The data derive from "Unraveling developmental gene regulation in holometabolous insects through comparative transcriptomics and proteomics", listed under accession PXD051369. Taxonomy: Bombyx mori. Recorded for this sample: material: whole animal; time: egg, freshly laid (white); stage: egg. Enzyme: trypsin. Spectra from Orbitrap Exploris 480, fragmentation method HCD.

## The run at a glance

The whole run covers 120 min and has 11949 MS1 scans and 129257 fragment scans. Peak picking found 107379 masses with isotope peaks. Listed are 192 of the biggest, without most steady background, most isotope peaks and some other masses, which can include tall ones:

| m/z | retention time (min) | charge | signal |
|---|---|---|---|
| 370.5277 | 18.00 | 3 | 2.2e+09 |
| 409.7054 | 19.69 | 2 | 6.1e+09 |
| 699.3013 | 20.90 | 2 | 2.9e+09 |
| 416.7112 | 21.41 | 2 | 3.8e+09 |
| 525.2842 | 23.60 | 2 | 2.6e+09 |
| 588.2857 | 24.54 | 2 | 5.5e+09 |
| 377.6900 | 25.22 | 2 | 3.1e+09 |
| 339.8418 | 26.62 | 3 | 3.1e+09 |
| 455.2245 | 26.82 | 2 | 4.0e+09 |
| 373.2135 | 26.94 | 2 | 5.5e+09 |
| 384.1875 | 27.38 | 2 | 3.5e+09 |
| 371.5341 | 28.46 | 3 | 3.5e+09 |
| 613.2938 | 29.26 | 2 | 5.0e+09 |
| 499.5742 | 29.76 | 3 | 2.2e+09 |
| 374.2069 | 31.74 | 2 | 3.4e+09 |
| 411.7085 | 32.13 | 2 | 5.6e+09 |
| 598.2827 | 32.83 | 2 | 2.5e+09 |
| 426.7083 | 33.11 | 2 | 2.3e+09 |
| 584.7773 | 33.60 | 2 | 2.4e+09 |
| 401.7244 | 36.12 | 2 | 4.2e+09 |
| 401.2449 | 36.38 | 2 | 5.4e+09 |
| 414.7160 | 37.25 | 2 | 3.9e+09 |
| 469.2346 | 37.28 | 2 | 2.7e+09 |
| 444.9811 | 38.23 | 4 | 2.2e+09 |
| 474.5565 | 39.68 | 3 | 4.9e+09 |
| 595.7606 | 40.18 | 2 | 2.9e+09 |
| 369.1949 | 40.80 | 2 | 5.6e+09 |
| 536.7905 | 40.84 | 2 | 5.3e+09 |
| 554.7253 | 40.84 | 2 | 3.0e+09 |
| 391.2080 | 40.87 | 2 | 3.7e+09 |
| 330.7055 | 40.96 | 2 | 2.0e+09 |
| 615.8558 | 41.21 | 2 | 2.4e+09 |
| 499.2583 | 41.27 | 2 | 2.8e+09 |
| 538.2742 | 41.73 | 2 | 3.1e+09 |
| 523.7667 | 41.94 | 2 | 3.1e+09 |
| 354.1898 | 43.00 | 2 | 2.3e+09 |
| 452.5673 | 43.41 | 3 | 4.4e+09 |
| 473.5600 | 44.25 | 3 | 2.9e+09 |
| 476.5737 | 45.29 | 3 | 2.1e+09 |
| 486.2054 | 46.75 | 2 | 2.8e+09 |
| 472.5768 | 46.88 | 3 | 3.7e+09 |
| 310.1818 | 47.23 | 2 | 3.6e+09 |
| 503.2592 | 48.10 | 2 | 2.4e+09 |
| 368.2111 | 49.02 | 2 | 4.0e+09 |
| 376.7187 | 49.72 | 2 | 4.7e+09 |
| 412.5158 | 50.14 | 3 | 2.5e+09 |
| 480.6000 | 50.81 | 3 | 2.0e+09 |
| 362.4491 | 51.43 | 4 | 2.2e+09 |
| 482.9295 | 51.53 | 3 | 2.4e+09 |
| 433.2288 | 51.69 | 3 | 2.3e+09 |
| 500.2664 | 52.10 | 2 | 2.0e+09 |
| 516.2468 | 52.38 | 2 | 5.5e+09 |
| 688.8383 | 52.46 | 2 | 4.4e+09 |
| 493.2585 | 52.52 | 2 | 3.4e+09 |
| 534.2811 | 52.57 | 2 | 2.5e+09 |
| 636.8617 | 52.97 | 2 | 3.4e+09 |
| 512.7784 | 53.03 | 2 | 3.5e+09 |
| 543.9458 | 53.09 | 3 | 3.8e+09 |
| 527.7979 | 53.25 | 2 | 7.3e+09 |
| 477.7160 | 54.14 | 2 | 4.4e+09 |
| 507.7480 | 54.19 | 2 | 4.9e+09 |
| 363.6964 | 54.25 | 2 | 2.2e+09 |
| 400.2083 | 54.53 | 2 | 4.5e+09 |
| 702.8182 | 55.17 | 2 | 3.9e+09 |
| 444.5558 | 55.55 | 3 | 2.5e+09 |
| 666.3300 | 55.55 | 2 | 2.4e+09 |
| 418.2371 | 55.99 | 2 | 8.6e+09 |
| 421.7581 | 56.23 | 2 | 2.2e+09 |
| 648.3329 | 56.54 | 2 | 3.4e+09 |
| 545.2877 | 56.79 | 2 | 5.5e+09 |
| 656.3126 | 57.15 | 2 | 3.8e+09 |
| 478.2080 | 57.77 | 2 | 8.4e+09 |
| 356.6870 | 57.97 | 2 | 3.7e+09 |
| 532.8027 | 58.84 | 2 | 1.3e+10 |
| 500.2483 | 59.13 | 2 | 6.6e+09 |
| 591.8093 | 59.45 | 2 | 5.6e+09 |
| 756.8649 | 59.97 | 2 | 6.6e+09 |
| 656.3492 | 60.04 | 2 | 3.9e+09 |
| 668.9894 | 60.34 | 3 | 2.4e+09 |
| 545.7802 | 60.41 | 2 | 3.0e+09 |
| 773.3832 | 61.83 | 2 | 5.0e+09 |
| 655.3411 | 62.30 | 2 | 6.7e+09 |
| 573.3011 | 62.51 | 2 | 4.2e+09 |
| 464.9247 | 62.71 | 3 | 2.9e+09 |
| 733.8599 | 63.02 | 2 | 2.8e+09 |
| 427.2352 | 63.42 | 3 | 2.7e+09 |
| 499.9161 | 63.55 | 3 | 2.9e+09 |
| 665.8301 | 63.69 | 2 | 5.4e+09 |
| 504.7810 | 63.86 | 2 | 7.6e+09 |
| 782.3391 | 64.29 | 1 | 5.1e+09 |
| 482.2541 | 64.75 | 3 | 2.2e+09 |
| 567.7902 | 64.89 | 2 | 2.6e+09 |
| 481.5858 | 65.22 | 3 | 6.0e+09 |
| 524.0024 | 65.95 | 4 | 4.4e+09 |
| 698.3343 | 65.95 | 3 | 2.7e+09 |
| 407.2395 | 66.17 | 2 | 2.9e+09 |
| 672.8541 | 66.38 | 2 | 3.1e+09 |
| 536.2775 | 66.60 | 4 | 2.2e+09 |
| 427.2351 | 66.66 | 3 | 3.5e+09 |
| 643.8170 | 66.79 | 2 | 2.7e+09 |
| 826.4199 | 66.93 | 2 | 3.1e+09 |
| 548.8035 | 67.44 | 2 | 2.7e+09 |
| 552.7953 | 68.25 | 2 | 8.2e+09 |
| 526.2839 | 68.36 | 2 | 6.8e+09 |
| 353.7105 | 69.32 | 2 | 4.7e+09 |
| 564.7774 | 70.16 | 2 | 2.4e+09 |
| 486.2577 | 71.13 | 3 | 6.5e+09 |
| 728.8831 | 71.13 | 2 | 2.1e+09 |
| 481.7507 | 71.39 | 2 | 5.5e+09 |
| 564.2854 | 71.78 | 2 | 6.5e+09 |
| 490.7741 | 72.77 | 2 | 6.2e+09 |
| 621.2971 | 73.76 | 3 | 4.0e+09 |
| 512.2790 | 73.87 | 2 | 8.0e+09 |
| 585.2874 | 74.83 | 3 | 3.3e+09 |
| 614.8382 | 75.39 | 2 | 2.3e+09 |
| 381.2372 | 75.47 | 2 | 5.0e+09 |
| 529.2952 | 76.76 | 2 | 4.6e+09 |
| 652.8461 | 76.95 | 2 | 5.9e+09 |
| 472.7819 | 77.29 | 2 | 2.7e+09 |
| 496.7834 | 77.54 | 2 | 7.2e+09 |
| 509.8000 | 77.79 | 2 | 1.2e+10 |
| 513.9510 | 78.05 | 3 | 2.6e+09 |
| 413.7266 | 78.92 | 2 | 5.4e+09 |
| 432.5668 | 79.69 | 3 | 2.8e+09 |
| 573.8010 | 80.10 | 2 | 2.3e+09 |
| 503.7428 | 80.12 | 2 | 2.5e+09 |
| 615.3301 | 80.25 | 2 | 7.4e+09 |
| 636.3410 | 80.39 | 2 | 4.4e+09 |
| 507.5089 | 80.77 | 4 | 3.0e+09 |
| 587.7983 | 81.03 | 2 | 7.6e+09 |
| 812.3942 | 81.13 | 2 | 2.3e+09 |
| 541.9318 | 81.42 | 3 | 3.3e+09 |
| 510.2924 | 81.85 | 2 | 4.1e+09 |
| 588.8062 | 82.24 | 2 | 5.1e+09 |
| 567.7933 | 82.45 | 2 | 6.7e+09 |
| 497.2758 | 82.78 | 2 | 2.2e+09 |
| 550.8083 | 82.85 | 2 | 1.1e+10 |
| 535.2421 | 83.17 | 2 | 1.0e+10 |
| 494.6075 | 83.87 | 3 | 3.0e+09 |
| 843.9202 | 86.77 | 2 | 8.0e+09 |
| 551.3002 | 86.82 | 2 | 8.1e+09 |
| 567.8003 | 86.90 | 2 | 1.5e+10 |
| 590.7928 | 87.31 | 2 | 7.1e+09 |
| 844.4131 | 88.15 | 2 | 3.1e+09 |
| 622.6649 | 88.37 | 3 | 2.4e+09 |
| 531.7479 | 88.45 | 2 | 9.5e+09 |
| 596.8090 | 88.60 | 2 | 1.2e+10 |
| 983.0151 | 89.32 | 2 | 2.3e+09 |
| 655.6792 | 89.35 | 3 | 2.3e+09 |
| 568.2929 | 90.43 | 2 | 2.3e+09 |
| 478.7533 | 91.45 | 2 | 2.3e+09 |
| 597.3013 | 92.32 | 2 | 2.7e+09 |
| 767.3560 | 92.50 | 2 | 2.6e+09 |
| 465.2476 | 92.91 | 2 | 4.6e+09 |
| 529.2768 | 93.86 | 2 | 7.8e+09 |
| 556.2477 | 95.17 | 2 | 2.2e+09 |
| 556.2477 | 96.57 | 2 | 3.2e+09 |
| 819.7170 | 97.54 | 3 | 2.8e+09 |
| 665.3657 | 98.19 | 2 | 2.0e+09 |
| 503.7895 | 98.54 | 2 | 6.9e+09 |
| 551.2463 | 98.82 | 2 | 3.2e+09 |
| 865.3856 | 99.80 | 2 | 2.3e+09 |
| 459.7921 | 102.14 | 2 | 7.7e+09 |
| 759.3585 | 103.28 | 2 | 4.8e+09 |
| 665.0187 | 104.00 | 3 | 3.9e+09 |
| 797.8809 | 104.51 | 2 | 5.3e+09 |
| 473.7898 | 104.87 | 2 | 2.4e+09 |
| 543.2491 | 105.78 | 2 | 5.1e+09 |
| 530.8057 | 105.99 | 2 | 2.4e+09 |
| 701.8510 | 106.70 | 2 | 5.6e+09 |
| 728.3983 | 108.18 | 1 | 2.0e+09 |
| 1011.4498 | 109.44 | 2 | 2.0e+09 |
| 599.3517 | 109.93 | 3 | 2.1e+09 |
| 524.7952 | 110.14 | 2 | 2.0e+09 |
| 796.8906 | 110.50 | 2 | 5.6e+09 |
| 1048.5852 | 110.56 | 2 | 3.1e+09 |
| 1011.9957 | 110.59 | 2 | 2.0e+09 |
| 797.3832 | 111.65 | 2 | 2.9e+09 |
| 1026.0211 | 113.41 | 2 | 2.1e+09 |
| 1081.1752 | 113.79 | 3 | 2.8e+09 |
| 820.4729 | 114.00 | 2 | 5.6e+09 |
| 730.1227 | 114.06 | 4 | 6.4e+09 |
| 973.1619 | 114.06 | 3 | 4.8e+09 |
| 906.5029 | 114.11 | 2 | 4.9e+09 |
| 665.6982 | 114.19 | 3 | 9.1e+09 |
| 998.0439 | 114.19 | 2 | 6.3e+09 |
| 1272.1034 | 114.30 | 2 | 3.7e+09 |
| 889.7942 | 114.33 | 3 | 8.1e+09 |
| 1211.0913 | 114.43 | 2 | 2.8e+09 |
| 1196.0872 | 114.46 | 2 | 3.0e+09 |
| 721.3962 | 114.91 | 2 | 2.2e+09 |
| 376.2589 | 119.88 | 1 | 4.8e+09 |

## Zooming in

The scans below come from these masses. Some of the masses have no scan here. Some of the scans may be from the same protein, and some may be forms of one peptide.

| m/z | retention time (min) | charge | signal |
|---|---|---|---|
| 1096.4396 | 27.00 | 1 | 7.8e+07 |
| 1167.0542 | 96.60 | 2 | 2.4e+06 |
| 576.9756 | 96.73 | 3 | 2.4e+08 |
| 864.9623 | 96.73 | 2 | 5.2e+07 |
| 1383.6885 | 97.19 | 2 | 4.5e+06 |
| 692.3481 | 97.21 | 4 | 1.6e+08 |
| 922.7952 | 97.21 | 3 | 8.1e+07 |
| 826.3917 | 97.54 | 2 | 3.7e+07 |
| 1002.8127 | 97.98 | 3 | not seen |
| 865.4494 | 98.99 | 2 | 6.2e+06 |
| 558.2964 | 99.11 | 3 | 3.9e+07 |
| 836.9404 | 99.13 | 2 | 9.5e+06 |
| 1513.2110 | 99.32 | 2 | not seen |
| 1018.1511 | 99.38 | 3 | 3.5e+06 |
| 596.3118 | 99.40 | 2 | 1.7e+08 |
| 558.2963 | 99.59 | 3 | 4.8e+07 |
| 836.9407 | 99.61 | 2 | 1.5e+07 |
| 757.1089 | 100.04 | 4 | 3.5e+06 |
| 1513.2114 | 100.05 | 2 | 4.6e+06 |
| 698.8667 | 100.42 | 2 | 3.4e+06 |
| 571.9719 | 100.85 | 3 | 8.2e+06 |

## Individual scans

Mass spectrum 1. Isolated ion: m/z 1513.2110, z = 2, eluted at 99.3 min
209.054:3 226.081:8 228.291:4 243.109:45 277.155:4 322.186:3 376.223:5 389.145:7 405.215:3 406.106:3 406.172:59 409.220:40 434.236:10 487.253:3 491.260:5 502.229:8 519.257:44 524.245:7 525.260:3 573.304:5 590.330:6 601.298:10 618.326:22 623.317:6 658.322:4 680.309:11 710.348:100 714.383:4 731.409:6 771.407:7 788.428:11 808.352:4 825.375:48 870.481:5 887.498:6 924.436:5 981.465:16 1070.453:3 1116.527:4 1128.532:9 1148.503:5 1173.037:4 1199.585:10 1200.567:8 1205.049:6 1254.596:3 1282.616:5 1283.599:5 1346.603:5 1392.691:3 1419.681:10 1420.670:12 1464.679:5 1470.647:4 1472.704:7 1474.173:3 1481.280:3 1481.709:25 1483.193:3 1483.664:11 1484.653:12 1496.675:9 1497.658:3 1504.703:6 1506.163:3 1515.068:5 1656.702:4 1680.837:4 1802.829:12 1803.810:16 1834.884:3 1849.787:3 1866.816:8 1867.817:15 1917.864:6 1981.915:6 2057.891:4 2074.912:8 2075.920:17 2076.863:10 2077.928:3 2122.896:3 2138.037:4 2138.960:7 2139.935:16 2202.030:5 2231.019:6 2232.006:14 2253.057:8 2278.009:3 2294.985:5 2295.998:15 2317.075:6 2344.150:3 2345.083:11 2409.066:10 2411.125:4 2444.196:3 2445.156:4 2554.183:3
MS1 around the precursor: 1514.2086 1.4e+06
Top candidate: NQYLVLGVGTNPNGDHM[Oxidation]AFGVN[Deamidated]SVDSFR (confidence 0.99)
Protein: a variant or close relative of Low molecular mass lipoprotein 3 (LP3, Q00802)
Fragment assignments: 226.081 [b2-NH3], 243.109 [b2], 277.155 [int. YL], 322.186 [y2], 376.223 [int. YLV], 389.145 [b3-NH3], 405.215 [int. QYL], 406.172 [b3], 409.220 [y3], 491.260 [a4], 502.229 [b4-NH3], 519.257 [b4], 524.245 [y4], 590.330 [a5], 601.298 [b5-NH3], 618.326 [b5], 623.317 [y5], 710.348 [y6], 714.383 [b6-NH3], 731.409 [b6], 771.407 [b7-NH3], 788.428 [b7], 808.352 [y7-NH3], 825.375 [y7], 870.481 [b8-NH3], 887.498 [b8], 924.436 [y8], 981.465 [y9], 1128.532 [y10], 1282.616 [y12-CH4SO], 1346.603 [y12], 1483.664 [y13], 1504.703 [precursor-NH3²⁺], 1849.787 [y17-NH3], 1866.816 [y17], 1867.817 [y17 iso1], 2074.912 [y20-CH4SO], 2075.920 [y20-CH4SO iso1], 2231.019 [y22-CH4SO], 2232.006 [y22-CH4SO iso1], 2278.009 [y22-NH3]

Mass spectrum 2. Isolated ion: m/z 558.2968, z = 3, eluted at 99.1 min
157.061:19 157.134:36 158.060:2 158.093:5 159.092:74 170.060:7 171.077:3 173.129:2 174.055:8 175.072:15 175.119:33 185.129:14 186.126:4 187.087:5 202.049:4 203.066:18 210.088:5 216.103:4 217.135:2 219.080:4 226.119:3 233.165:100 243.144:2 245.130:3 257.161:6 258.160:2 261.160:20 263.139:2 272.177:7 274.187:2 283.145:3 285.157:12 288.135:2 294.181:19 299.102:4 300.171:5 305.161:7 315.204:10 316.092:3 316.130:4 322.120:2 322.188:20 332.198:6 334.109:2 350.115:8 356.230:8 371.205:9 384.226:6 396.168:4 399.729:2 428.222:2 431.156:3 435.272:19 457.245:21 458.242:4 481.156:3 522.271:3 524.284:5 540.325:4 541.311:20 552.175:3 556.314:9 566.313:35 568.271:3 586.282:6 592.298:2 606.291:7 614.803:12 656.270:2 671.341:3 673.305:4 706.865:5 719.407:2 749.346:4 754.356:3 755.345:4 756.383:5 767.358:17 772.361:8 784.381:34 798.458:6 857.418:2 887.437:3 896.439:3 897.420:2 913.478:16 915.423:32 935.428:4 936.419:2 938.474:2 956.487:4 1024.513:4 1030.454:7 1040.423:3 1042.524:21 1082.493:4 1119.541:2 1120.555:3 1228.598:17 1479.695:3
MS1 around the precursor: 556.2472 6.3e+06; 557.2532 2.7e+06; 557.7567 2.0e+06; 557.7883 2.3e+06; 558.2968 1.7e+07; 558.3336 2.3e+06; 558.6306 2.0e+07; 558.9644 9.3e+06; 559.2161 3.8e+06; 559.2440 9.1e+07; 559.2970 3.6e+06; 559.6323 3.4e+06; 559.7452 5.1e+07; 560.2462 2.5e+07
Top candidate: FIALWEN[Deamidated]NKVYFK (confidence 0.98)
Protein: a variant or close relative of Low molecular mass lipoprotein 3 (LP3, Q00802)
Fragment assignments: 159.092 [immonium W], 233.165 [a2], 261.160 [b2], 294.181 [y2], 332.198 [b3], 399.729 [y6²⁺], 431.156 [int. WEN[Deamidated]], 457.245 [y3], 556.314 [y4], 606.291 [y9-NH3²⁺], 614.803 [y9²⁺], 671.341 [y10²⁺], 706.865 [y11²⁺], 798.458 [y6], 857.418 [b7-H2O], 913.478 [y7], 1024.513 [y8-H2O], 1042.524 [y8], 1228.598 [y9]

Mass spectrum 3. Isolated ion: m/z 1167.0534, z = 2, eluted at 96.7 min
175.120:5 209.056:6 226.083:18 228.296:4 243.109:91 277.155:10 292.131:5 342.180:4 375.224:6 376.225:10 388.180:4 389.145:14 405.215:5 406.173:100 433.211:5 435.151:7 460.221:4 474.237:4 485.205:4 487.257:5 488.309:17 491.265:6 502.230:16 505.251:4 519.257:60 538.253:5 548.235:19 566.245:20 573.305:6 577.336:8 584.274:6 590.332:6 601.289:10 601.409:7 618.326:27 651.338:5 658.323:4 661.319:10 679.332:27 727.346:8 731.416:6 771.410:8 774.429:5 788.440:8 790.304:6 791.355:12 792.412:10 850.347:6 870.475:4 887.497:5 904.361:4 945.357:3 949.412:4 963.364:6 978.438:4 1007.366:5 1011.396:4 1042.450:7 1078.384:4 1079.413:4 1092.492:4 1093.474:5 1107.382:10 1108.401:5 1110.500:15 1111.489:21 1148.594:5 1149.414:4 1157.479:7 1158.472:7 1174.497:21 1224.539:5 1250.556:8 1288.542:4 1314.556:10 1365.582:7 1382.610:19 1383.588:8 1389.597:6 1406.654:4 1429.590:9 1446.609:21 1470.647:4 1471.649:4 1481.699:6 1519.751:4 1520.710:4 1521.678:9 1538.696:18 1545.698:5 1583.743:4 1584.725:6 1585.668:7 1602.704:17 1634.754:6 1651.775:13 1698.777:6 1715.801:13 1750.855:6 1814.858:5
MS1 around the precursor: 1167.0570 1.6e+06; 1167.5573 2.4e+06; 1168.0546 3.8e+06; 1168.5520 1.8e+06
Compared with scan 1, this peptide measures about 692.32 Da lighter. Recurring here: that scan's b2, b3, b4, b5, b6, b7 and b8. Shifted by that mass: scan 1's y13 to 791.355 (y7 here), y17 to 1174.497 (y11 here).
Top candidate: NQYLVLGVGTNPNGDHM[Oxidation]AFGVN (confidence 0.90); else NQYLVLGVGTNPNGDH[Oxidation]MAFGVN (confidence 0.05)
The peaks do not settle the modification site.
Protein: a variant or close relative of Low molecular mass lipoprotein 3 (LP3, Q00802)
Fragment assignments, assuming the first: 226.083 [b2-NH3], 243.109 [b2], 277.155 [int. YL], 292.131 [int. QY], 376.225 [int. YLV], 389.145 [b3-NH3], 405.215 [int. QYL], 406.173 [b3], 491.265 [a4], 502.230 [b4-NH3], 519.257 [b4], 590.332 [a5], 618.326 [b5], 731.416 [b6], 771.410 [b7-NH3], 788.440 [b7], 791.355 [y7], 870.475 [b8-NH3], 887.497 [b8], 1110.500 [y11-CH4SO], 1157.479 [y11-NH3], 1174.497 [y11], 1224.539 [y12-CH4SO], 1288.542 [y12], 1382.610 [y14-CH4SO], 1389.597 [y13], 1429.590 [y14-NH3], 1446.609 [y14], 1538.696 [y16-CH4SO], 1545.698 [y15], 1585.668 [y16-NH3], 1602.704 [y16], 1698.777 [y17-NH3], 1715.801 [y17], 1750.855 [y18-CH4SO], 1814.858 [y18]

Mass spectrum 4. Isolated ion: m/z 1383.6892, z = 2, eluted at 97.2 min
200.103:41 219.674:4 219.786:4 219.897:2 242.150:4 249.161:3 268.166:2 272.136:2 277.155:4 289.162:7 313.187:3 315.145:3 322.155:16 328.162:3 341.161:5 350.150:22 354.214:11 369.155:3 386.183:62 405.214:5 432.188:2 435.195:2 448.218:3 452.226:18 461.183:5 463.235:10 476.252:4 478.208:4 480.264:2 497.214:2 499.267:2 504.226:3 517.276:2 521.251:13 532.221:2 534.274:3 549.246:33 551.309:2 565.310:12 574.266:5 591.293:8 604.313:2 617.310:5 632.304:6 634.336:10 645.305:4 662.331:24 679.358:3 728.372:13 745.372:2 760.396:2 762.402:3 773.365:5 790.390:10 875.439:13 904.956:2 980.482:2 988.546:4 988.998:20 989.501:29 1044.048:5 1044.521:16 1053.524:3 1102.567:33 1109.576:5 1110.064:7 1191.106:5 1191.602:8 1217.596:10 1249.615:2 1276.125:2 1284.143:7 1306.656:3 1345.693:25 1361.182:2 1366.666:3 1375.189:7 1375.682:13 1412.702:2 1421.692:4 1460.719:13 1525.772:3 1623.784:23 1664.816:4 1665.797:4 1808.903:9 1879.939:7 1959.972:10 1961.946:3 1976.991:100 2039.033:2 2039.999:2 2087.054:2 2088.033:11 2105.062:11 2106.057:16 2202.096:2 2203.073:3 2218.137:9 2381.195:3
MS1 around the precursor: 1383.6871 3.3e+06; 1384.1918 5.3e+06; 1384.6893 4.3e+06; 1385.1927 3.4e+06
Top candidate: AQWYLQPAK[Carbamidomethyl]YDKDNLFYIYNR (confidence 0.90)
Protein: a variant or close relative of Low molecular mass lipoprotein 3 (LP3, Q00802)
Fragment assignments: 200.103 [b2], 242.150 [int. LQ], 249.161 [int. YL-CO], 272.136 [y2-NH3], 277.155 [int. YL], 289.162 [y2], 315.145 [int. QW], 322.155 [int. WY-CO], 350.150 [int. WY], 354.214 [int. PAK[Carbamidomethyl]], 369.155 [b3-NH3], 386.183 [b3], 405.214 [int. YLQ], 435.195 [y3-NH3], 452.226 [y3], 463.235 [int. WYL], 478.208 [int. QWY], 517.276 [int. PAK[Carbamidomethyl]Y], 521.251 [a4], 532.221 [b4-NH3], 549.246 [b4], 565.310 [y4], 591.293 [int. QWYL], 632.304 [int. PAK[Carbamidomethyl]YD], 634.336 [a5], 645.305 [b5-NH3], 662.331 [b5], 728.372 [y5], 760.396 [int. PAK[Carbamidomethyl]YDK], 773.365 [b6-NH3], 790.390 [b6], 875.439 [y6], 904.956 [y13²⁺], 980.482 [y15-NH3²⁺], 988.998 [y15²⁺], 989.501 [y15²⁺ iso1], 1044.521 [y16-NH3²⁺], 1102.567 [y8], 1109.576 [y17²⁺], 1191.106 [y18²⁺], 1191.602 [y18²⁺ iso1], 1217.596 [y9], 1284.143 [y19²⁺], 1306.656 [b10], 1345.693 [y10], 1375.189 [precursor-NH3²⁺], 1375.682 [precursor-NH3²⁺ iso1], 1421.692 [b11], 1460.719 [y11], 1623.784 [y12], 1664.816 [b13], 1808.903 [y13], 1879.939 [y14], 1959.972 [y15-NH3], 1976.991 [y15], 2087.054 [y16-H2O], 2088.033 [y16-NH3], 2105.062 [y16], 2106.057 [y16 iso1], 2218.137 [y17], 2381.195 [y18]

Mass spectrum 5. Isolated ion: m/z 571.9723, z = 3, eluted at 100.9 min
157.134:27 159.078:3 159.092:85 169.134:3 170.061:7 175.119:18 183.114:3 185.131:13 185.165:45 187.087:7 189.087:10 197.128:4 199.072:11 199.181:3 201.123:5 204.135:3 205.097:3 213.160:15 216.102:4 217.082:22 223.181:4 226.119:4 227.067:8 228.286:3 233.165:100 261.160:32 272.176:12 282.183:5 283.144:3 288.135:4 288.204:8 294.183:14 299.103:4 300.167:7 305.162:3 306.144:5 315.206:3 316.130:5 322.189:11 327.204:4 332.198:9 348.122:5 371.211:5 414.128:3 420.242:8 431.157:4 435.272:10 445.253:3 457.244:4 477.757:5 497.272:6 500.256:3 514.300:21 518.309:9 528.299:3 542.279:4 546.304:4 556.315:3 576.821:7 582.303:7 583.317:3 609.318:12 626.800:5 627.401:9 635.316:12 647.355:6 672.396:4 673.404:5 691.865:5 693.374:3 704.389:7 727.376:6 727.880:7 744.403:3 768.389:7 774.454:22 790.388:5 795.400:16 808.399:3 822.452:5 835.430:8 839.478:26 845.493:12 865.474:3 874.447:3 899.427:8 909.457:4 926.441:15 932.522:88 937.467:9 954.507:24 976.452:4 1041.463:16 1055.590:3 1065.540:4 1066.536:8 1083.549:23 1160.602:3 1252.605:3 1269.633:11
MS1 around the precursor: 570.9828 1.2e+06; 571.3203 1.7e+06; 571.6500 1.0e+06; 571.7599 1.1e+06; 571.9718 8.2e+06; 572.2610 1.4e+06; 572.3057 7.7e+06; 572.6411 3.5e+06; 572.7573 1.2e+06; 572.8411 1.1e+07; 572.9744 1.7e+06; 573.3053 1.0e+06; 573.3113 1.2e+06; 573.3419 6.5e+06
Top candidate: no peptide assigned

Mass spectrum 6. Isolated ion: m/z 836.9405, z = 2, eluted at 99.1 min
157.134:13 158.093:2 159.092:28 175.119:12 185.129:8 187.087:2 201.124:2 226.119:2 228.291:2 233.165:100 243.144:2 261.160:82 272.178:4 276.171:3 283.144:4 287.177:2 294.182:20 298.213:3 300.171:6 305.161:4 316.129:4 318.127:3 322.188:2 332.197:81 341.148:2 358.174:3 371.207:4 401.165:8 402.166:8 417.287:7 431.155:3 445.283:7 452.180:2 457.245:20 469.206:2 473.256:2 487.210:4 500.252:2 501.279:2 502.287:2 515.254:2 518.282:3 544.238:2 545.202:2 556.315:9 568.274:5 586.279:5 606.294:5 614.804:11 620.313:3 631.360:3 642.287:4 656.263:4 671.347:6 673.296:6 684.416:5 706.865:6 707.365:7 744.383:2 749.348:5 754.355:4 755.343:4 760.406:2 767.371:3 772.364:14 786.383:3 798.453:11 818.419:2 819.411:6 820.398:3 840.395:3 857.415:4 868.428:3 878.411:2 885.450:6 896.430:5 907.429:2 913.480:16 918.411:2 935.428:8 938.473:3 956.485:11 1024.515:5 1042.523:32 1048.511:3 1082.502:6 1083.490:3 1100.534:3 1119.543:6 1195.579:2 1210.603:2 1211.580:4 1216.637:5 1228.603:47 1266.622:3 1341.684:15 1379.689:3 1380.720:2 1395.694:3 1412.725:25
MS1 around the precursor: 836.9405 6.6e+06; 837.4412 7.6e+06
Same neutral mass as scan 2, at another charge and at about the same time. The peaks in common include scan 2's y4, y6, y7, y8, y9, y9²⁺, y10²⁺ and y11²⁺.
Top candidate: FIALWEN[Deamidated]NKVYFK (confidence 0.98)
Protein: a variant or close relative of Low molecular mass lipoprotein 3 (LP3, Q00802)
Fragment assignments: 157.134 [int. IA-CO], 159.092 [immonium W], 185.129 [int. IA], 233.165 [a2], 243.144 [int. NK], 261.160 [b2], 272.178 [int. LW-CO], 276.171 [y2-H2O], 294.182 [y2], 298.213 [int. IAL], 300.171 [int. LW], 316.129 [int. WE], 332.197 [b3], 358.174 [int. N[Deamidated]NK], 371.207 [int. ALW], 417.287 [a4], 431.155 [int. WEN[Deamidated]], 445.283 [b4], 457.245 [y3], 500.252 [int. ALWE], 544.238 [int. LWEN[Deamidated]], 545.202 [int. WEN[Deamidated]N], 556.315 [y4], 606.294 [y9-NH3²⁺], 614.804 [y9²⁺], 631.360 [b5], 671.347 [y10²⁺], 684.416 [y5], 706.865 [y11²⁺], 707.365 [y11²⁺ iso1], 760.406 [b6], 798.453 [y6], 857.415 [b7-H2O], 913.480 [y7], 1024.515 [y8-H2O], 1042.523 [y8], 1100.534 [b9-NH3], 1210.603 [y9-H2O], 1211.580 [y9-NH3], 1216.637 [b10], 1228.603 [y9], 1341.684 [y10], 1395.694 [y11-NH3], 1412.725 [y11]

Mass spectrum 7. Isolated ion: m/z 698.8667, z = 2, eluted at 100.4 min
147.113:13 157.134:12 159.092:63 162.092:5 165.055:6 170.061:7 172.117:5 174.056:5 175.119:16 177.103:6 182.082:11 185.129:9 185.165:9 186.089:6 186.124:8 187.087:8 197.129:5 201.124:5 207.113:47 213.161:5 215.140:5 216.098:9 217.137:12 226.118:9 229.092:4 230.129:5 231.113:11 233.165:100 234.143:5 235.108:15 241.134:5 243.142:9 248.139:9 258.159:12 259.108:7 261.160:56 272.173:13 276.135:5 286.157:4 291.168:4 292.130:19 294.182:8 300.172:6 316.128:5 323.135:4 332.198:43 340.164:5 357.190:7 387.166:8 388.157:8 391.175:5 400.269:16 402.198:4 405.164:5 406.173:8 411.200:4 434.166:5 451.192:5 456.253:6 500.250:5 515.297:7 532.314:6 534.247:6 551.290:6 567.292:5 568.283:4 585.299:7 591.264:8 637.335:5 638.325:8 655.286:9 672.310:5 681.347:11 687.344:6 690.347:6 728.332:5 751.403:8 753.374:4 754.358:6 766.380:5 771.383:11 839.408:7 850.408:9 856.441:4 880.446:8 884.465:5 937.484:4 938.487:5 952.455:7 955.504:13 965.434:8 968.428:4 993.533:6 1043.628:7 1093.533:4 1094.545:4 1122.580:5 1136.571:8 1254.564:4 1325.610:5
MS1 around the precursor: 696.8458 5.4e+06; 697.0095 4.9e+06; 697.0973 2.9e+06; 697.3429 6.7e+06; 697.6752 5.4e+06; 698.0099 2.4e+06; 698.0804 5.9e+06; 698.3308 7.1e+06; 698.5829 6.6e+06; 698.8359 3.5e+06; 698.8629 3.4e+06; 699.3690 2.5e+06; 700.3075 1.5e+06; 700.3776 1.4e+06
Relative to scan 6, the neutral mass is about 276.15 Da lighter. The peaks in common include scan 6's b2 and b3. Shifted by that mass: scan 6's y7 to 637.335 (y5 here), y8 to 766.380 (y6 here), y9 to 952.455 (y7 here), y11 to 1136.571 (y9 here).
Top candidate: FIALWENNKVY (confidence 0.99)
Protein: a variant or close relative of Low molecular mass lipoprotein 3 (LP3, Q00802)
Fragment assignments: 159.092 [immonium W], 182.082 [y1], 233.165 [a2], 261.160 [b2], 332.198 [b3], 357.190 [int. NNK], 500.250 [int. ALWE], 637.335 [y5], 766.380 [y6], 856.441 [b7-H2O], 952.455 [y7], 1136.571 [y9]

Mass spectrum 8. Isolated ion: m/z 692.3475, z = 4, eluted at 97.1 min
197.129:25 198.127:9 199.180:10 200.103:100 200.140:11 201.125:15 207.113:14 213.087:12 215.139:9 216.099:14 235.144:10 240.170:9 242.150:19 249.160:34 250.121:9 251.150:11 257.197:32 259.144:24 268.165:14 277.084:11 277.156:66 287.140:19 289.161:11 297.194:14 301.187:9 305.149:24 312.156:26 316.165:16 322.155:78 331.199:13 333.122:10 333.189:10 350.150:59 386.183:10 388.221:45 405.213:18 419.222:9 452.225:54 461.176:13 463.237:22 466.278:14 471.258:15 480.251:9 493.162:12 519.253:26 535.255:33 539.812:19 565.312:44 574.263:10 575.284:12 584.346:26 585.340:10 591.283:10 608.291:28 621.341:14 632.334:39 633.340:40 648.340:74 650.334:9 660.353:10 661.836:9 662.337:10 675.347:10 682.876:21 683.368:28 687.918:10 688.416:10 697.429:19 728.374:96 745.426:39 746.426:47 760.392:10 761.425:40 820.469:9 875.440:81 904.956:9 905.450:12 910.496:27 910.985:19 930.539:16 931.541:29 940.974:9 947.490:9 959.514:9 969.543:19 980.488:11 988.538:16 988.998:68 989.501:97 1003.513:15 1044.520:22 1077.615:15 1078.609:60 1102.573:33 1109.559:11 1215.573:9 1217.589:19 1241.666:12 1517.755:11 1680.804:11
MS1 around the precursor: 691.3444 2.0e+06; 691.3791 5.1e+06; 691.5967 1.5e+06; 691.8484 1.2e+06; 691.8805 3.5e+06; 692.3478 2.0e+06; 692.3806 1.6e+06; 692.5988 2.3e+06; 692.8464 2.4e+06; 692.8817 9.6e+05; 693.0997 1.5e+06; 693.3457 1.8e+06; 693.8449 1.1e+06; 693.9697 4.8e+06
The same neutral mass as scan 4, in a different charge state and at about the same time. A modification may sit on another residue here, which would move the fragments between the two sites. Recurring here: that scan's y4, y5, y6, y8, y9, y13²⁺, y15²⁺ and y17²⁺.
Top candidate: AQWYLQPAKYDK[Carbamidomethyl]DNLFYIYNR (confidence 0.55); else AQWYLQPAK[Carbamidomethyl]YDKDNLFYIYNR (confidence 0.10); else AQWYLQPAKYD[Carbamidomethyl]KDNLFYIYNR (confidence 0.05); else something unlisted (confidence 0.30)
The peaks do not settle the modification site.
Protein: a variant or close relative of Low molecular mass lipoprotein 3 (LP3, Q00802), if the peptide is right
Fragment assignments, assuming the first: 200.103 [b2], 289.161 [y2], 297.194 [int. PAK], 386.183 [b3], 405.213 [int. YLQ], 452.225 [y3], 463.237 [int. WYL], 565.312 [y4], 575.284 [int. PAKYD], 662.337 [b5], 728.374 [y5], 875.440 [y6], 904.956 [y13²⁺], 905.450 [y13²⁺ iso1], 980.488 [y15-NH3²⁺], 988.538 [y7], 988.998 [y15²⁺], 989.501 [y15²⁺ iso1], 1044.520 [y16-NH3²⁺], 1102.573 [y8], 1109.559 [y17²⁺], 1217.589 [y9], 1517.755 [y11], 1680.804 [y12]

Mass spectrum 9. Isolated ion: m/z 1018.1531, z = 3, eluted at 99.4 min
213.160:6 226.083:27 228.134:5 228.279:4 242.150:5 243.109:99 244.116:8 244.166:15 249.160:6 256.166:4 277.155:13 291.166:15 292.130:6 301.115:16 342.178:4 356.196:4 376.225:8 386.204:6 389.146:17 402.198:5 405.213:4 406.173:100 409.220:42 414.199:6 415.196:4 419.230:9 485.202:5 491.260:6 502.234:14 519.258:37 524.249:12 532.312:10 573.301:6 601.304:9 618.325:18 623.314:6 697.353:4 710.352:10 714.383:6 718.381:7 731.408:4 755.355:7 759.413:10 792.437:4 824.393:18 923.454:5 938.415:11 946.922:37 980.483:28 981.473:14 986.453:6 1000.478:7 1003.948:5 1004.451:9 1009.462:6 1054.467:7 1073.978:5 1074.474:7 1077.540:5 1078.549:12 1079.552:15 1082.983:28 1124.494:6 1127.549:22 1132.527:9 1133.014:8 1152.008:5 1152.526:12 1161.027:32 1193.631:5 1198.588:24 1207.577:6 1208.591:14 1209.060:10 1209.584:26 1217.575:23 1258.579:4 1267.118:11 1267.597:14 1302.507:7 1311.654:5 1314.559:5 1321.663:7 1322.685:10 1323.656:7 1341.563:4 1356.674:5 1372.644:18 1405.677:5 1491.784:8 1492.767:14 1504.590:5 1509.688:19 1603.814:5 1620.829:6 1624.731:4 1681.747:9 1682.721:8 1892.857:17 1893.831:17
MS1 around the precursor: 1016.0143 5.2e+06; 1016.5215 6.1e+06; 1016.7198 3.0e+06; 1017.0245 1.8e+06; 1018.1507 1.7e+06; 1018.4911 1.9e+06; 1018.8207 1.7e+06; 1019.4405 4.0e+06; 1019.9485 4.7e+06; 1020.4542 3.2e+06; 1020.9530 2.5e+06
Top candidate: no confident match

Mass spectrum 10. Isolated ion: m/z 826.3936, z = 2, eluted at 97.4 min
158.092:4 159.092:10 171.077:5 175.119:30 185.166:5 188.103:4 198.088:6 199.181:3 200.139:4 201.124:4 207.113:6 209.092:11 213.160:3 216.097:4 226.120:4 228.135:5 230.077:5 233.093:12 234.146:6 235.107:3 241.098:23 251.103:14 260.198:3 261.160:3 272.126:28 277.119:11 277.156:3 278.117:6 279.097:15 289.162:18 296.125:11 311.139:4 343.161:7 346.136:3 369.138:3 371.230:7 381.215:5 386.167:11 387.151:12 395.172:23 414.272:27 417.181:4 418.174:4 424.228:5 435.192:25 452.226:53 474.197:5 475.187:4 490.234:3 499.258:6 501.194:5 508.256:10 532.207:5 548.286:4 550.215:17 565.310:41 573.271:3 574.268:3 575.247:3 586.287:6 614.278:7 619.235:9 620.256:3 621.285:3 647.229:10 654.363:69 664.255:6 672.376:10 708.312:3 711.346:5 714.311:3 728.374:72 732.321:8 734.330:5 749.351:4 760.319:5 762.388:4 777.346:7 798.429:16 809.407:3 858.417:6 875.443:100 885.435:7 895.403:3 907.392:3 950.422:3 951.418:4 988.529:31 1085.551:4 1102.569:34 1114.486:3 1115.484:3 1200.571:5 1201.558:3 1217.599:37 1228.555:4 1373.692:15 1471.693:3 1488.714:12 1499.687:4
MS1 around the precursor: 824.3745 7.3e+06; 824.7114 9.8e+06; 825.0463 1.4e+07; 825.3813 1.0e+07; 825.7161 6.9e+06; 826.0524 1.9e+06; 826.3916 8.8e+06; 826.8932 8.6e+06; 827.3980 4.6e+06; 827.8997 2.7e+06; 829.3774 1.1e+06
Relative to scan 4, this peptide measures about 1114.59 Da lighter. Shared peaks include scan 4's y2, y3, y4, y5, y6, y8 and y9. Moved by the same mass: that scan's b13 to 550.215 (b4 here).
Top candidate: YDK[Formyl]DNLFYIYNR (confidence 0.90)
Protein: a variant or close relative of Low molecular mass lipoprotein 3 (LP3, Q00802)
Fragment assignments: 158.092 [y1-NH3], 175.119 [y1], 200.139 [int. NL-CO], 228.135 [int. NL], 230.077 [int. DN], 251.103 [a2], 261.160 [int. LF], 272.126 [int. DK[Formyl]], 277.156 [int. YI], 279.097 [b2], 289.162 [y2], 311.139 [int. FY], 343.161 [int. DNL], 386.167 [int. K[Formyl]DN], 387.151 [int. DK[Formyl]D], 417.181 [b3-H2O], 435.192 [b3], 452.226 [y3], 490.234 [int. DNLF], 501.194 [int. DK[Formyl]DN], 532.207 [b4-H2O], 548.286 [y4-NH3], 550.215 [b4], 565.310 [y4], 647.229 [b5-NH3], 664.255 [b5], 711.346 [y5-NH3], 728.374 [y5], 749.351 [a6], 760.319 [b6-NH3], 777.346 [b6], 858.417 [y6-NH3], 875.443 [y6], 907.392 [b7-NH3], 988.529 [y7], 1085.551 [y8-NH3], 1102.569 [y8], 1217.599 [y9], 1373.692 [y10], 1471.693 [y11-NH3], 1488.714 [y11]

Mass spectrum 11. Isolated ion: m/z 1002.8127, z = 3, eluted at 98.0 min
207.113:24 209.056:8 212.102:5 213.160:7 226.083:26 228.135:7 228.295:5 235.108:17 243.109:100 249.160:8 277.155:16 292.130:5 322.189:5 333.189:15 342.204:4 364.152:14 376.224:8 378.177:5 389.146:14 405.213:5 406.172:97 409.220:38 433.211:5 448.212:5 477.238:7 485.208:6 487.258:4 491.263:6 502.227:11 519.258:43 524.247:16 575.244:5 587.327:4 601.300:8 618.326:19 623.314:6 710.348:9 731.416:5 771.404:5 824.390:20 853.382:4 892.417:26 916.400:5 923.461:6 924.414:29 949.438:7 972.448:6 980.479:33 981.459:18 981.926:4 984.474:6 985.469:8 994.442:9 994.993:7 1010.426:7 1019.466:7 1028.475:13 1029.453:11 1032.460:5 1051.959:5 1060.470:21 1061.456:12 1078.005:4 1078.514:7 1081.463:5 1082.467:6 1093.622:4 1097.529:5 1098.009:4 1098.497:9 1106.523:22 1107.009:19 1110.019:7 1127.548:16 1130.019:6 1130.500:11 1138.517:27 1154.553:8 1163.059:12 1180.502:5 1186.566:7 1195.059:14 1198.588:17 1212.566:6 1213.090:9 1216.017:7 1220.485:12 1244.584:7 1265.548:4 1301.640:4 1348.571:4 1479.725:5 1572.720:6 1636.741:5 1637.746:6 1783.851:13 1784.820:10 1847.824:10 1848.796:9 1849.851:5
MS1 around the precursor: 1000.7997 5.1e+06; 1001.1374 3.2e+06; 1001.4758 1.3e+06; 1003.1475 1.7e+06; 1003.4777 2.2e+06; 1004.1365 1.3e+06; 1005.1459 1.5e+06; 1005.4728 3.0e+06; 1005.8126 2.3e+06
Against scan 1, the neutral mass is about 18.99 Da lighter. Recurring here: that scan's b4, b5, b6, y2, y3, y4, y5 and y6. Shifted by that mass: that scan's y17 to 1847.824.
Top candidate: NQYLVLGVGTNPNGD[Dehydrated]HM[Oxidation]AFGVNSVDSFR (confidence 0.75); else NQYLVLGVGTNPNGD[Dehydrated]H[Oxidation]MAFGVNSVDSFR (confidence 0.05); else something unlisted (confidence 0.20)
The peaks do not settle the modification site.
Protein: a variant or close relative of Low molecular mass lipoprotein 3 (LP3, Q00802)
Fragment assignments, assuming the first: 207.113 [int. SF-CO], 212.102 [int. NP], 213.160 [int. LV], 226.083 [b2-NH3], 235.108 [int. SF], 243.109 [b2], 249.160 [int. YL-CO], 277.155 [int. YL], 292.130 [int. QY], 322.189 [y2], 376.224 [int. YLV], 378.177 [a3], 389.146 [b3-NH3], 405.213 [int. QYL], 406.172 [b3], 409.220 [y3], 491.263 [a4], 502.227 [b4-NH3], 519.258 [b4], 524.247 [y4], 601.300 [b5-NH3], 618.326 [b5], 623.314 [y5], 710.348 [y6], 731.416 [b6], 771.404 [b7-NH3], 824.390 [y7], 892.417 [y17-CH4SO²⁺], 923.461 [y8], 924.414 [y17²⁺], 980.479 [y9], 1028.475 [y20-CH4SO²⁺], 1051.959 [y20-NH3²⁺], 1060.470 [y20²⁺], 1078.005 [y21-CH4SO²⁺], 1078.514 [y21-CH4SO²⁺ iso1], 1110.019 [y21²⁺], 1127.548 [y10], 1138.517 [y22²⁺], 1163.059 [y23-CH4SO²⁺], 1195.059 [y23²⁺], 1198.588 [y11], 1244.584 [y24²⁺], 1572.720 [y15-CH4SO], 1636.741 [y15], 1637.746 [y15 iso1], 1847.824 [y17]

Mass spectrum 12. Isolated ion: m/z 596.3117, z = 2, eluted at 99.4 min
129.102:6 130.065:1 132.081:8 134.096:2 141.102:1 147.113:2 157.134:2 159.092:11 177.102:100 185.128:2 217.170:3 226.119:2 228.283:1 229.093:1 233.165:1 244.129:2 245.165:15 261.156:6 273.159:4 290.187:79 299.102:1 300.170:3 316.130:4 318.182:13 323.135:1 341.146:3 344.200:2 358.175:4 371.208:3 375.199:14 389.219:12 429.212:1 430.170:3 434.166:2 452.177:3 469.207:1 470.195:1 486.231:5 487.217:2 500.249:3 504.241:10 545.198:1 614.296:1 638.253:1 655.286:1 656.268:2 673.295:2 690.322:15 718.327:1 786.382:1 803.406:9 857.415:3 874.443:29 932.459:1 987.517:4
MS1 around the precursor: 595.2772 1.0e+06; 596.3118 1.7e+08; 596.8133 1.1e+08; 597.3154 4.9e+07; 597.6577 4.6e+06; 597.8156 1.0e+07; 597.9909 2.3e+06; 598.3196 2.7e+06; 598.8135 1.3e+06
Top candidate: [Carbamidomethyl]-FIALWENNK (confidence 0.70); else something unlisted (confidence 0.30)
Protein: a variant or close relative of Low molecular mass lipoprotein 3 (LP3, Q00802), if the peptide is right
Fragment assignments: 129.102 [y1-H2O], 147.113 [y1], 157.134 [int. IA-CO], 159.092 [immonium W], 177.102 [a1], 185.128 [int. IA], 229.093 [int. NN], 244.129 [y2-NH3], 261.156 [y2], 290.187 [a2], 300.170 [b2-H2O], 316.130 [int. WE], 318.182 [b2], 358.175 [y3-NH3], 371.208 [b3-H2O], 375.199 [y3], 389.219 [b3], 429.212 [y7-NH3²⁺], 430.170 [int. WEN], 486.231 [y4-H2O], 487.217 [y4-NH3], 500.249 [int. ALWE], 504.241 [y4], 673.295 [y5-NH3], 690.322 [y5], 786.382 [y6-NH3], 803.406 [y6], 857.415 [y7-NH3], 874.443 [y7]

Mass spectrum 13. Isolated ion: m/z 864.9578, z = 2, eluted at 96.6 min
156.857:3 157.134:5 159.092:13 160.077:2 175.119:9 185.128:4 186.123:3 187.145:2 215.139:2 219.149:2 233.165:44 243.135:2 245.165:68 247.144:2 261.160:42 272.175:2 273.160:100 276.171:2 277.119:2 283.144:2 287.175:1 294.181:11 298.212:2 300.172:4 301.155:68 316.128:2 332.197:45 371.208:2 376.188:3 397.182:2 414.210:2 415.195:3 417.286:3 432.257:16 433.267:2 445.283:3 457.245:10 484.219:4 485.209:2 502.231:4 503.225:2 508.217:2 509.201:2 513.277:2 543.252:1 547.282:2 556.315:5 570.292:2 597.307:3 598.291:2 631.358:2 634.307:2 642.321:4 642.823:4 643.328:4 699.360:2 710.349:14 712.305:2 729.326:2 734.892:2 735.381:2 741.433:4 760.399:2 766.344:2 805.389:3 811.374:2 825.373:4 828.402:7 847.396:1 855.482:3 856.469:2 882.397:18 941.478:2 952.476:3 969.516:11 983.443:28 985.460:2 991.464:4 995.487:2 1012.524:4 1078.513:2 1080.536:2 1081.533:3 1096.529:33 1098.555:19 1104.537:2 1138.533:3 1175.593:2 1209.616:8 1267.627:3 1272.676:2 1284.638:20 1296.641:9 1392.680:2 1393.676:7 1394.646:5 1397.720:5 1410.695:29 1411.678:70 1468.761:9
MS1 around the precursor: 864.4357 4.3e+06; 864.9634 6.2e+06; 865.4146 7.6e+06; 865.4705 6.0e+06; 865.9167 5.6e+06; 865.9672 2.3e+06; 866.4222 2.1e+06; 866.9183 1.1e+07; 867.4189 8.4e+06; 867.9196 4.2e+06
Relative to scan 2, the neutral mass is about 56.03 Da heavier. Shared peaks include that scan's b2, b3, y2, y3 and y4. Moved by the same mass, divided by the ion's charge: scan 2's y7 to 969.516, y8 to 1098.555, y9 to 1284.638, y9²⁺ to 642.823, y10²⁺ to 699.360.
Top candidate: FIALWENNK[Carbamidomethyl]VYFK (confidence 0.90)
Protein: a variant or close relative of Low molecular mass lipoprotein 3 (LP3, Q00802)
Fragment assignments: 159.092 [immonium W], 233.165 [a2], 261.160 [b2], 276.171 [y2-H2O], 294.181 [y2], 298.212 [int. IAL], 332.197 [b3], 371.208 [int. ALW], 414.210 [int. NNK[Carbamidomethyl]], 417.286 [a4], 445.283 [b4], 457.245 [y3], 513.277 [int. NNK[Carbamidomethyl]V], 543.252 [int. ENNK[Carbamidomethyl]], 556.315 [y4], 631.358 [b5], 634.307 [y9-NH3²⁺], 642.823 [y9²⁺], 643.328 [y9²⁺ iso1], 699.360 [y10²⁺], 734.892 [y11²⁺], 741.433 [y5], 760.399 [b6], 855.482 [y6], 969.516 [y7], 1080.536 [y8-H2O], 1081.533 [y8-NH3], 1098.555 [y8], 1267.627 [y9-NH3], 1272.676 [b10], 1284.638 [y9], 1397.720 [y10], 1468.761 [y11]

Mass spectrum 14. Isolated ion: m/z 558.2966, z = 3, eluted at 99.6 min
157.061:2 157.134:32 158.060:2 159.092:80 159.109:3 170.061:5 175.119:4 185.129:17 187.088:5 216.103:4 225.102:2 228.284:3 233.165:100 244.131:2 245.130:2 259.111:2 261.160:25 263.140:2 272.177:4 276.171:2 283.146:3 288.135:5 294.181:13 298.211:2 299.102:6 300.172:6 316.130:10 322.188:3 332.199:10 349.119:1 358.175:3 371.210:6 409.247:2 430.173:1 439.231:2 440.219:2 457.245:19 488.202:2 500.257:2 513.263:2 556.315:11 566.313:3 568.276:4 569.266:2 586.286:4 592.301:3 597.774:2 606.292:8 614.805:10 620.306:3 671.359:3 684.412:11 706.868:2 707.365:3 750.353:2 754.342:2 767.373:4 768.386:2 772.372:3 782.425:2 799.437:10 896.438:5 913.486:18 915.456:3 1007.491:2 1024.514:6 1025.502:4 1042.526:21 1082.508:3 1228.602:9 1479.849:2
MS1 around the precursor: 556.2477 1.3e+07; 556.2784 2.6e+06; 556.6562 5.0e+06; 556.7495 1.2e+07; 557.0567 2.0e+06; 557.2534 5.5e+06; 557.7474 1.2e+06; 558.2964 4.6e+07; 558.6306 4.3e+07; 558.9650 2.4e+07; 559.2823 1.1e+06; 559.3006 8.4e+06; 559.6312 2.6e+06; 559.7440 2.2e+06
The same precursor as scan 2. A modification may sit on another residue here, which would move the fragments between the two sites. Shared peaks include scan 2's y2, y3, y4, y7, y8, y9, y9²⁺ and y11²⁺.
Top candidate: FIALWENN[Deamidated]KVYFK (confidence 0.98)
Protein: a variant or close relative of Low molecular mass lipoprotein 3 (LP3, Q00802)
Fragment assignments: 157.134 [int. IA-CO], 159.092 [immonium W], 185.129 [int. IA], 233.165 [a2], 244.131 [int. N[Deamidated]K], 261.160 [b2], 263.140 [int. VY], 272.177 [int. LW-CO], 276.171 [y2-H2O], 288.135 [int. WE-CO], 294.181 [y2], 298.211 [int. IAL], 300.172 [int. LW], 316.130 [int. WE], 332.199 [b3], 358.175 [int. NN[Deamidated]K], 371.210 [int. ALW], 430.173 [int. WEN], 440.219 [y3-NH3], 457.245 [y3], 556.315 [y4], 606.292 [y9-NH3²⁺], 614.805 [y9²⁺], 684.412 [y5], 706.868 [y11²⁺], 707.365 [y11²⁺ iso1], 799.437 [y6], 913.486 [y7], 1024.514 [y8-H2O], 1025.502 [y8-NH3], 1042.526 [y8], 1228.602 [y9]

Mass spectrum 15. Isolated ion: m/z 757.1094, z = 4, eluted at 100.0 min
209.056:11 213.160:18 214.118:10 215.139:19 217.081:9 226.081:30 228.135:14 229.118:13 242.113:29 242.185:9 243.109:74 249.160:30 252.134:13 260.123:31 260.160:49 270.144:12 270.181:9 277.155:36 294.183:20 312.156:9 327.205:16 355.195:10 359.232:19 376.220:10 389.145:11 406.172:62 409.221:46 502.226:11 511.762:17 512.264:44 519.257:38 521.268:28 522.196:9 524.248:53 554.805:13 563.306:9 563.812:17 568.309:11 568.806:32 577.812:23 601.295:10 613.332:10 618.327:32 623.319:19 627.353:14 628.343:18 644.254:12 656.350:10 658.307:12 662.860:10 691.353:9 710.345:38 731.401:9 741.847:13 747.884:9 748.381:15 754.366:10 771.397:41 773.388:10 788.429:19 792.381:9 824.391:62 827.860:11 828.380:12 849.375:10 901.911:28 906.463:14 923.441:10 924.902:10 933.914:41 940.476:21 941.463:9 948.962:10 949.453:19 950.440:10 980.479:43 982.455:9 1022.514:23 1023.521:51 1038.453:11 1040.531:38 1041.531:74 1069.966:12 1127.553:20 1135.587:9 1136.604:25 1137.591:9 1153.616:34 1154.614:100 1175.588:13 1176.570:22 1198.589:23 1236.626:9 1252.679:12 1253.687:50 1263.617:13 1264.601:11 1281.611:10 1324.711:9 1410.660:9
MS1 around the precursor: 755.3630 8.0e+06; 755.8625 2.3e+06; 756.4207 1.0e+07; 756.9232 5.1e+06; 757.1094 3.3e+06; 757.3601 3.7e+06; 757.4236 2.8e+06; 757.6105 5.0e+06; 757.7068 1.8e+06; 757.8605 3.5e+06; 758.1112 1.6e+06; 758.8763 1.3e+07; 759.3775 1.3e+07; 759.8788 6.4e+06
Same neutral mass as scan 1, in a different charge state. A modification may sit on another residue here, which would move the fragments between the two sites. Recurring here: that scan's b4, b5, b6, b7, y3, y4, y5 and y6.
Top candidate: NQYLVLGVGTNPN[Deamidated]GDHM[Oxidation]AFGVNSVDSFR (confidence 0.85); else NQYLVLGVGTNPN[Deamidated]GDH[Oxidation]MAFGVNSVDSFR (confidence 0.10)
The peaks do not settle the modification site.
Protein: a variant or close relative of Low molecular mass lipoprotein 3 (LP3, Q00802)
Fragment assignments, assuming the first: 214.118 [int. GVG], 226.081 [b2-NH3], 243.109 [b2], 270.181 [int. VLG], 312.156 [y5²⁺], 327.205 [int. LGVG], 389.145 [b3-NH3], 406.172 [b3], 409.221 [y3], 502.226 [b4-NH3], 519.257 [b4], 522.196 [int. PN[Deamidated]GDH], 524.248 [y4], 601.295 [b5-NH3], 618.327 [b5], 623.319 [y5], 710.345 [y6], 731.401 [b6], 741.847 [y13²⁺], 771.397 [b7-NH3], 788.429 [b7], 824.391 [y7], 827.860 [y15²⁺], 901.911 [y17-CH4SO²⁺], 924.902 [y17-H2O²⁺], 933.914 [y17²⁺], 980.479 [y9], 1069.966 [y20²⁺], 1127.553 [y10], 1198.589 [y11]

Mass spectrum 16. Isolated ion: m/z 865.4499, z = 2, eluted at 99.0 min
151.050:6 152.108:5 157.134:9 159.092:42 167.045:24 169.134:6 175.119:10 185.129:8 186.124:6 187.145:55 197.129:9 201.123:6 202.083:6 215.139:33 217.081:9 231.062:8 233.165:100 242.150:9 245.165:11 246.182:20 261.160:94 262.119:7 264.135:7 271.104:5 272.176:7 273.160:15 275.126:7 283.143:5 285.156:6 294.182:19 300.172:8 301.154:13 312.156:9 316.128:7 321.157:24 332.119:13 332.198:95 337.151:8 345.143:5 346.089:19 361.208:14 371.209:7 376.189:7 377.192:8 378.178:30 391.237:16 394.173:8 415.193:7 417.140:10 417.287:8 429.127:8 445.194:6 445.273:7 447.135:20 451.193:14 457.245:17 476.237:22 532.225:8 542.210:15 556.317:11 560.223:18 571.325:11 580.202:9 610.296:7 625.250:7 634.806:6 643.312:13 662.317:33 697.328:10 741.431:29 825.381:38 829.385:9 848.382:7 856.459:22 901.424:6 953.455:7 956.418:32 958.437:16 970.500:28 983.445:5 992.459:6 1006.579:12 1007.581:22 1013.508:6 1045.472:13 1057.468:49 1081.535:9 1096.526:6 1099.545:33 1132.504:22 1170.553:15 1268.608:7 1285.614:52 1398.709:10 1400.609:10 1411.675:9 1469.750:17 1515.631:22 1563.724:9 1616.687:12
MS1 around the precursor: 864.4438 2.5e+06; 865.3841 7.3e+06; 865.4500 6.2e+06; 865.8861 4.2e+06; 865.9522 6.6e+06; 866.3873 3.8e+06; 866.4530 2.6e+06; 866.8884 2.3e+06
Relative to scan 13, the neutral mass is about 0.98 Da heavier. Recurring here: scan 13's b2, b3, y2, y3 and y4. Shifted by that mass, divided by the ion's charge: scan 13's y6 to 856.459, y7 to 970.500, y8 to 1099.545, y9 to 1285.614, y9²⁺ to 643.312.
Top candidate: FIALWENNK[Carboxymethyl]VYFK (confidence 0.75); else something unlisted (confidence 0.25)
Protein: a variant or close relative of Low molecular mass lipoprotein 3 (LP3, Q00802), if the peptide is right
Fragment assignments: 159.092 [immonium W], 233.165 [a2], 261.160 [b2], 294.182 [y2], 332.198 [b3], 371.209 [int. ALW], 415.193 [int. NNK[Carboxymethyl]], 457.245 [y3], 556.317 [y4], 634.806 [y9-NH3²⁺], 643.312 [y9²⁺], 856.459 [y6], 970.500 [y7], 1081.535 [y8-H2O], 1099.545 [y8], 1268.608 [y9-NH3], 1285.614 [y9], 1398.709 [y10], 1469.750 [y11]

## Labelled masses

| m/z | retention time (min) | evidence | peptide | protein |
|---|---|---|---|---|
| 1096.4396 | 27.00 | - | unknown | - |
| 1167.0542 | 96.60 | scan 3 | NQYLVLGVGTNPNGDHM[Oxidation]AFGVN (site uncertain) | a variant or close relative of LP3 |
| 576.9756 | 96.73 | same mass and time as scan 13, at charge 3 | FIALWENNK[Carbamidomethyl]VYFK | a variant or close relative of LP3 |
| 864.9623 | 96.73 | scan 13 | FIALWENNK[Carbamidomethyl]VYFK | a variant or close relative of LP3 |
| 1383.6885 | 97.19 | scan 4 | AQWYLQPAK[Carbamidomethyl]YDKDNLFYIYNR | a variant or close relative of LP3 |
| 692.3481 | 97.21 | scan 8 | AQWYLQPAKYDK[Carbamidomethyl]DNLFYIYNR (uncertain) | a variant or close relative of LP3, if the peptide is right |
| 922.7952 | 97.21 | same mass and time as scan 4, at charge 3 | AQWYLQPAK[Carbamidomethyl]YDKDNLFYIYNR | a variant or close relative of LP3 |
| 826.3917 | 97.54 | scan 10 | YDK[Formyl]DNLFYIYNR | a variant or close relative of LP3 |
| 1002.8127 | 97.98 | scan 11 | NQYLVLGVGTNPNGD[Dehydrated]HM[Oxidation]AFGVNSVDSFR (site uncertain) | a variant or close relative of LP3 |
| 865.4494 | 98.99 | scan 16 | FIALWENNK[Carboxymethyl]VYFK (uncertain) | a variant or close relative of LP3, if the peptide is right |
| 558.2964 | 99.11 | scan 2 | FIALWEN[Deamidated]NKVYFK | a variant or close relative of LP3 |
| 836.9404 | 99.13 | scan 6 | FIALWEN[Deamidated]NKVYFK | a variant or close relative of LP3 |
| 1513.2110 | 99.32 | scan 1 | NQYLVLGVGTNPNGDHM[Oxidation]AFGVN[Deamidated]SVDSFR | a variant or close relative of LP3 |
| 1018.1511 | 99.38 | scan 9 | unknown | - |
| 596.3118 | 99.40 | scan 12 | [Carbamidomethyl]-FIALWENNK (uncertain) | a variant or close relative of LP3, if the peptide is right |
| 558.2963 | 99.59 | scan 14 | FIALWENN[Deamidated]KVYFK | a variant or close relative of LP3 |
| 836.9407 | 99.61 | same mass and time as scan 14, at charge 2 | FIALWENN[Deamidated]KVYFK | a variant or close relative of LP3 |
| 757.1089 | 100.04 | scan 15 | NQYLVLGVGTNPN[Deamidated]GDHM[Oxidation]AFGVNSVDSFR (site uncertain) | a variant or close relative of LP3 |
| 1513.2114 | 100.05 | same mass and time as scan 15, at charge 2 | NQYLVLGVGTNPN[Deamidated]GDHM[Oxidation]AFGVNSVDSFR (site uncertain) | a variant or close relative of LP3 |
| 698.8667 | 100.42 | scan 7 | FIALWENNKVY | a variant or close relative of LP3 |
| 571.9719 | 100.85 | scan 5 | unknown | - |

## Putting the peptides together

- Scans 1, 2, 3, 4, 6, 7, 10, 11, 13, 14 and 15: 6 peptides of Low molecular mass lipoprotein 3 (LP3, Q00802) or of its close relatives. Scans 8, 12 and 16 may belong here too.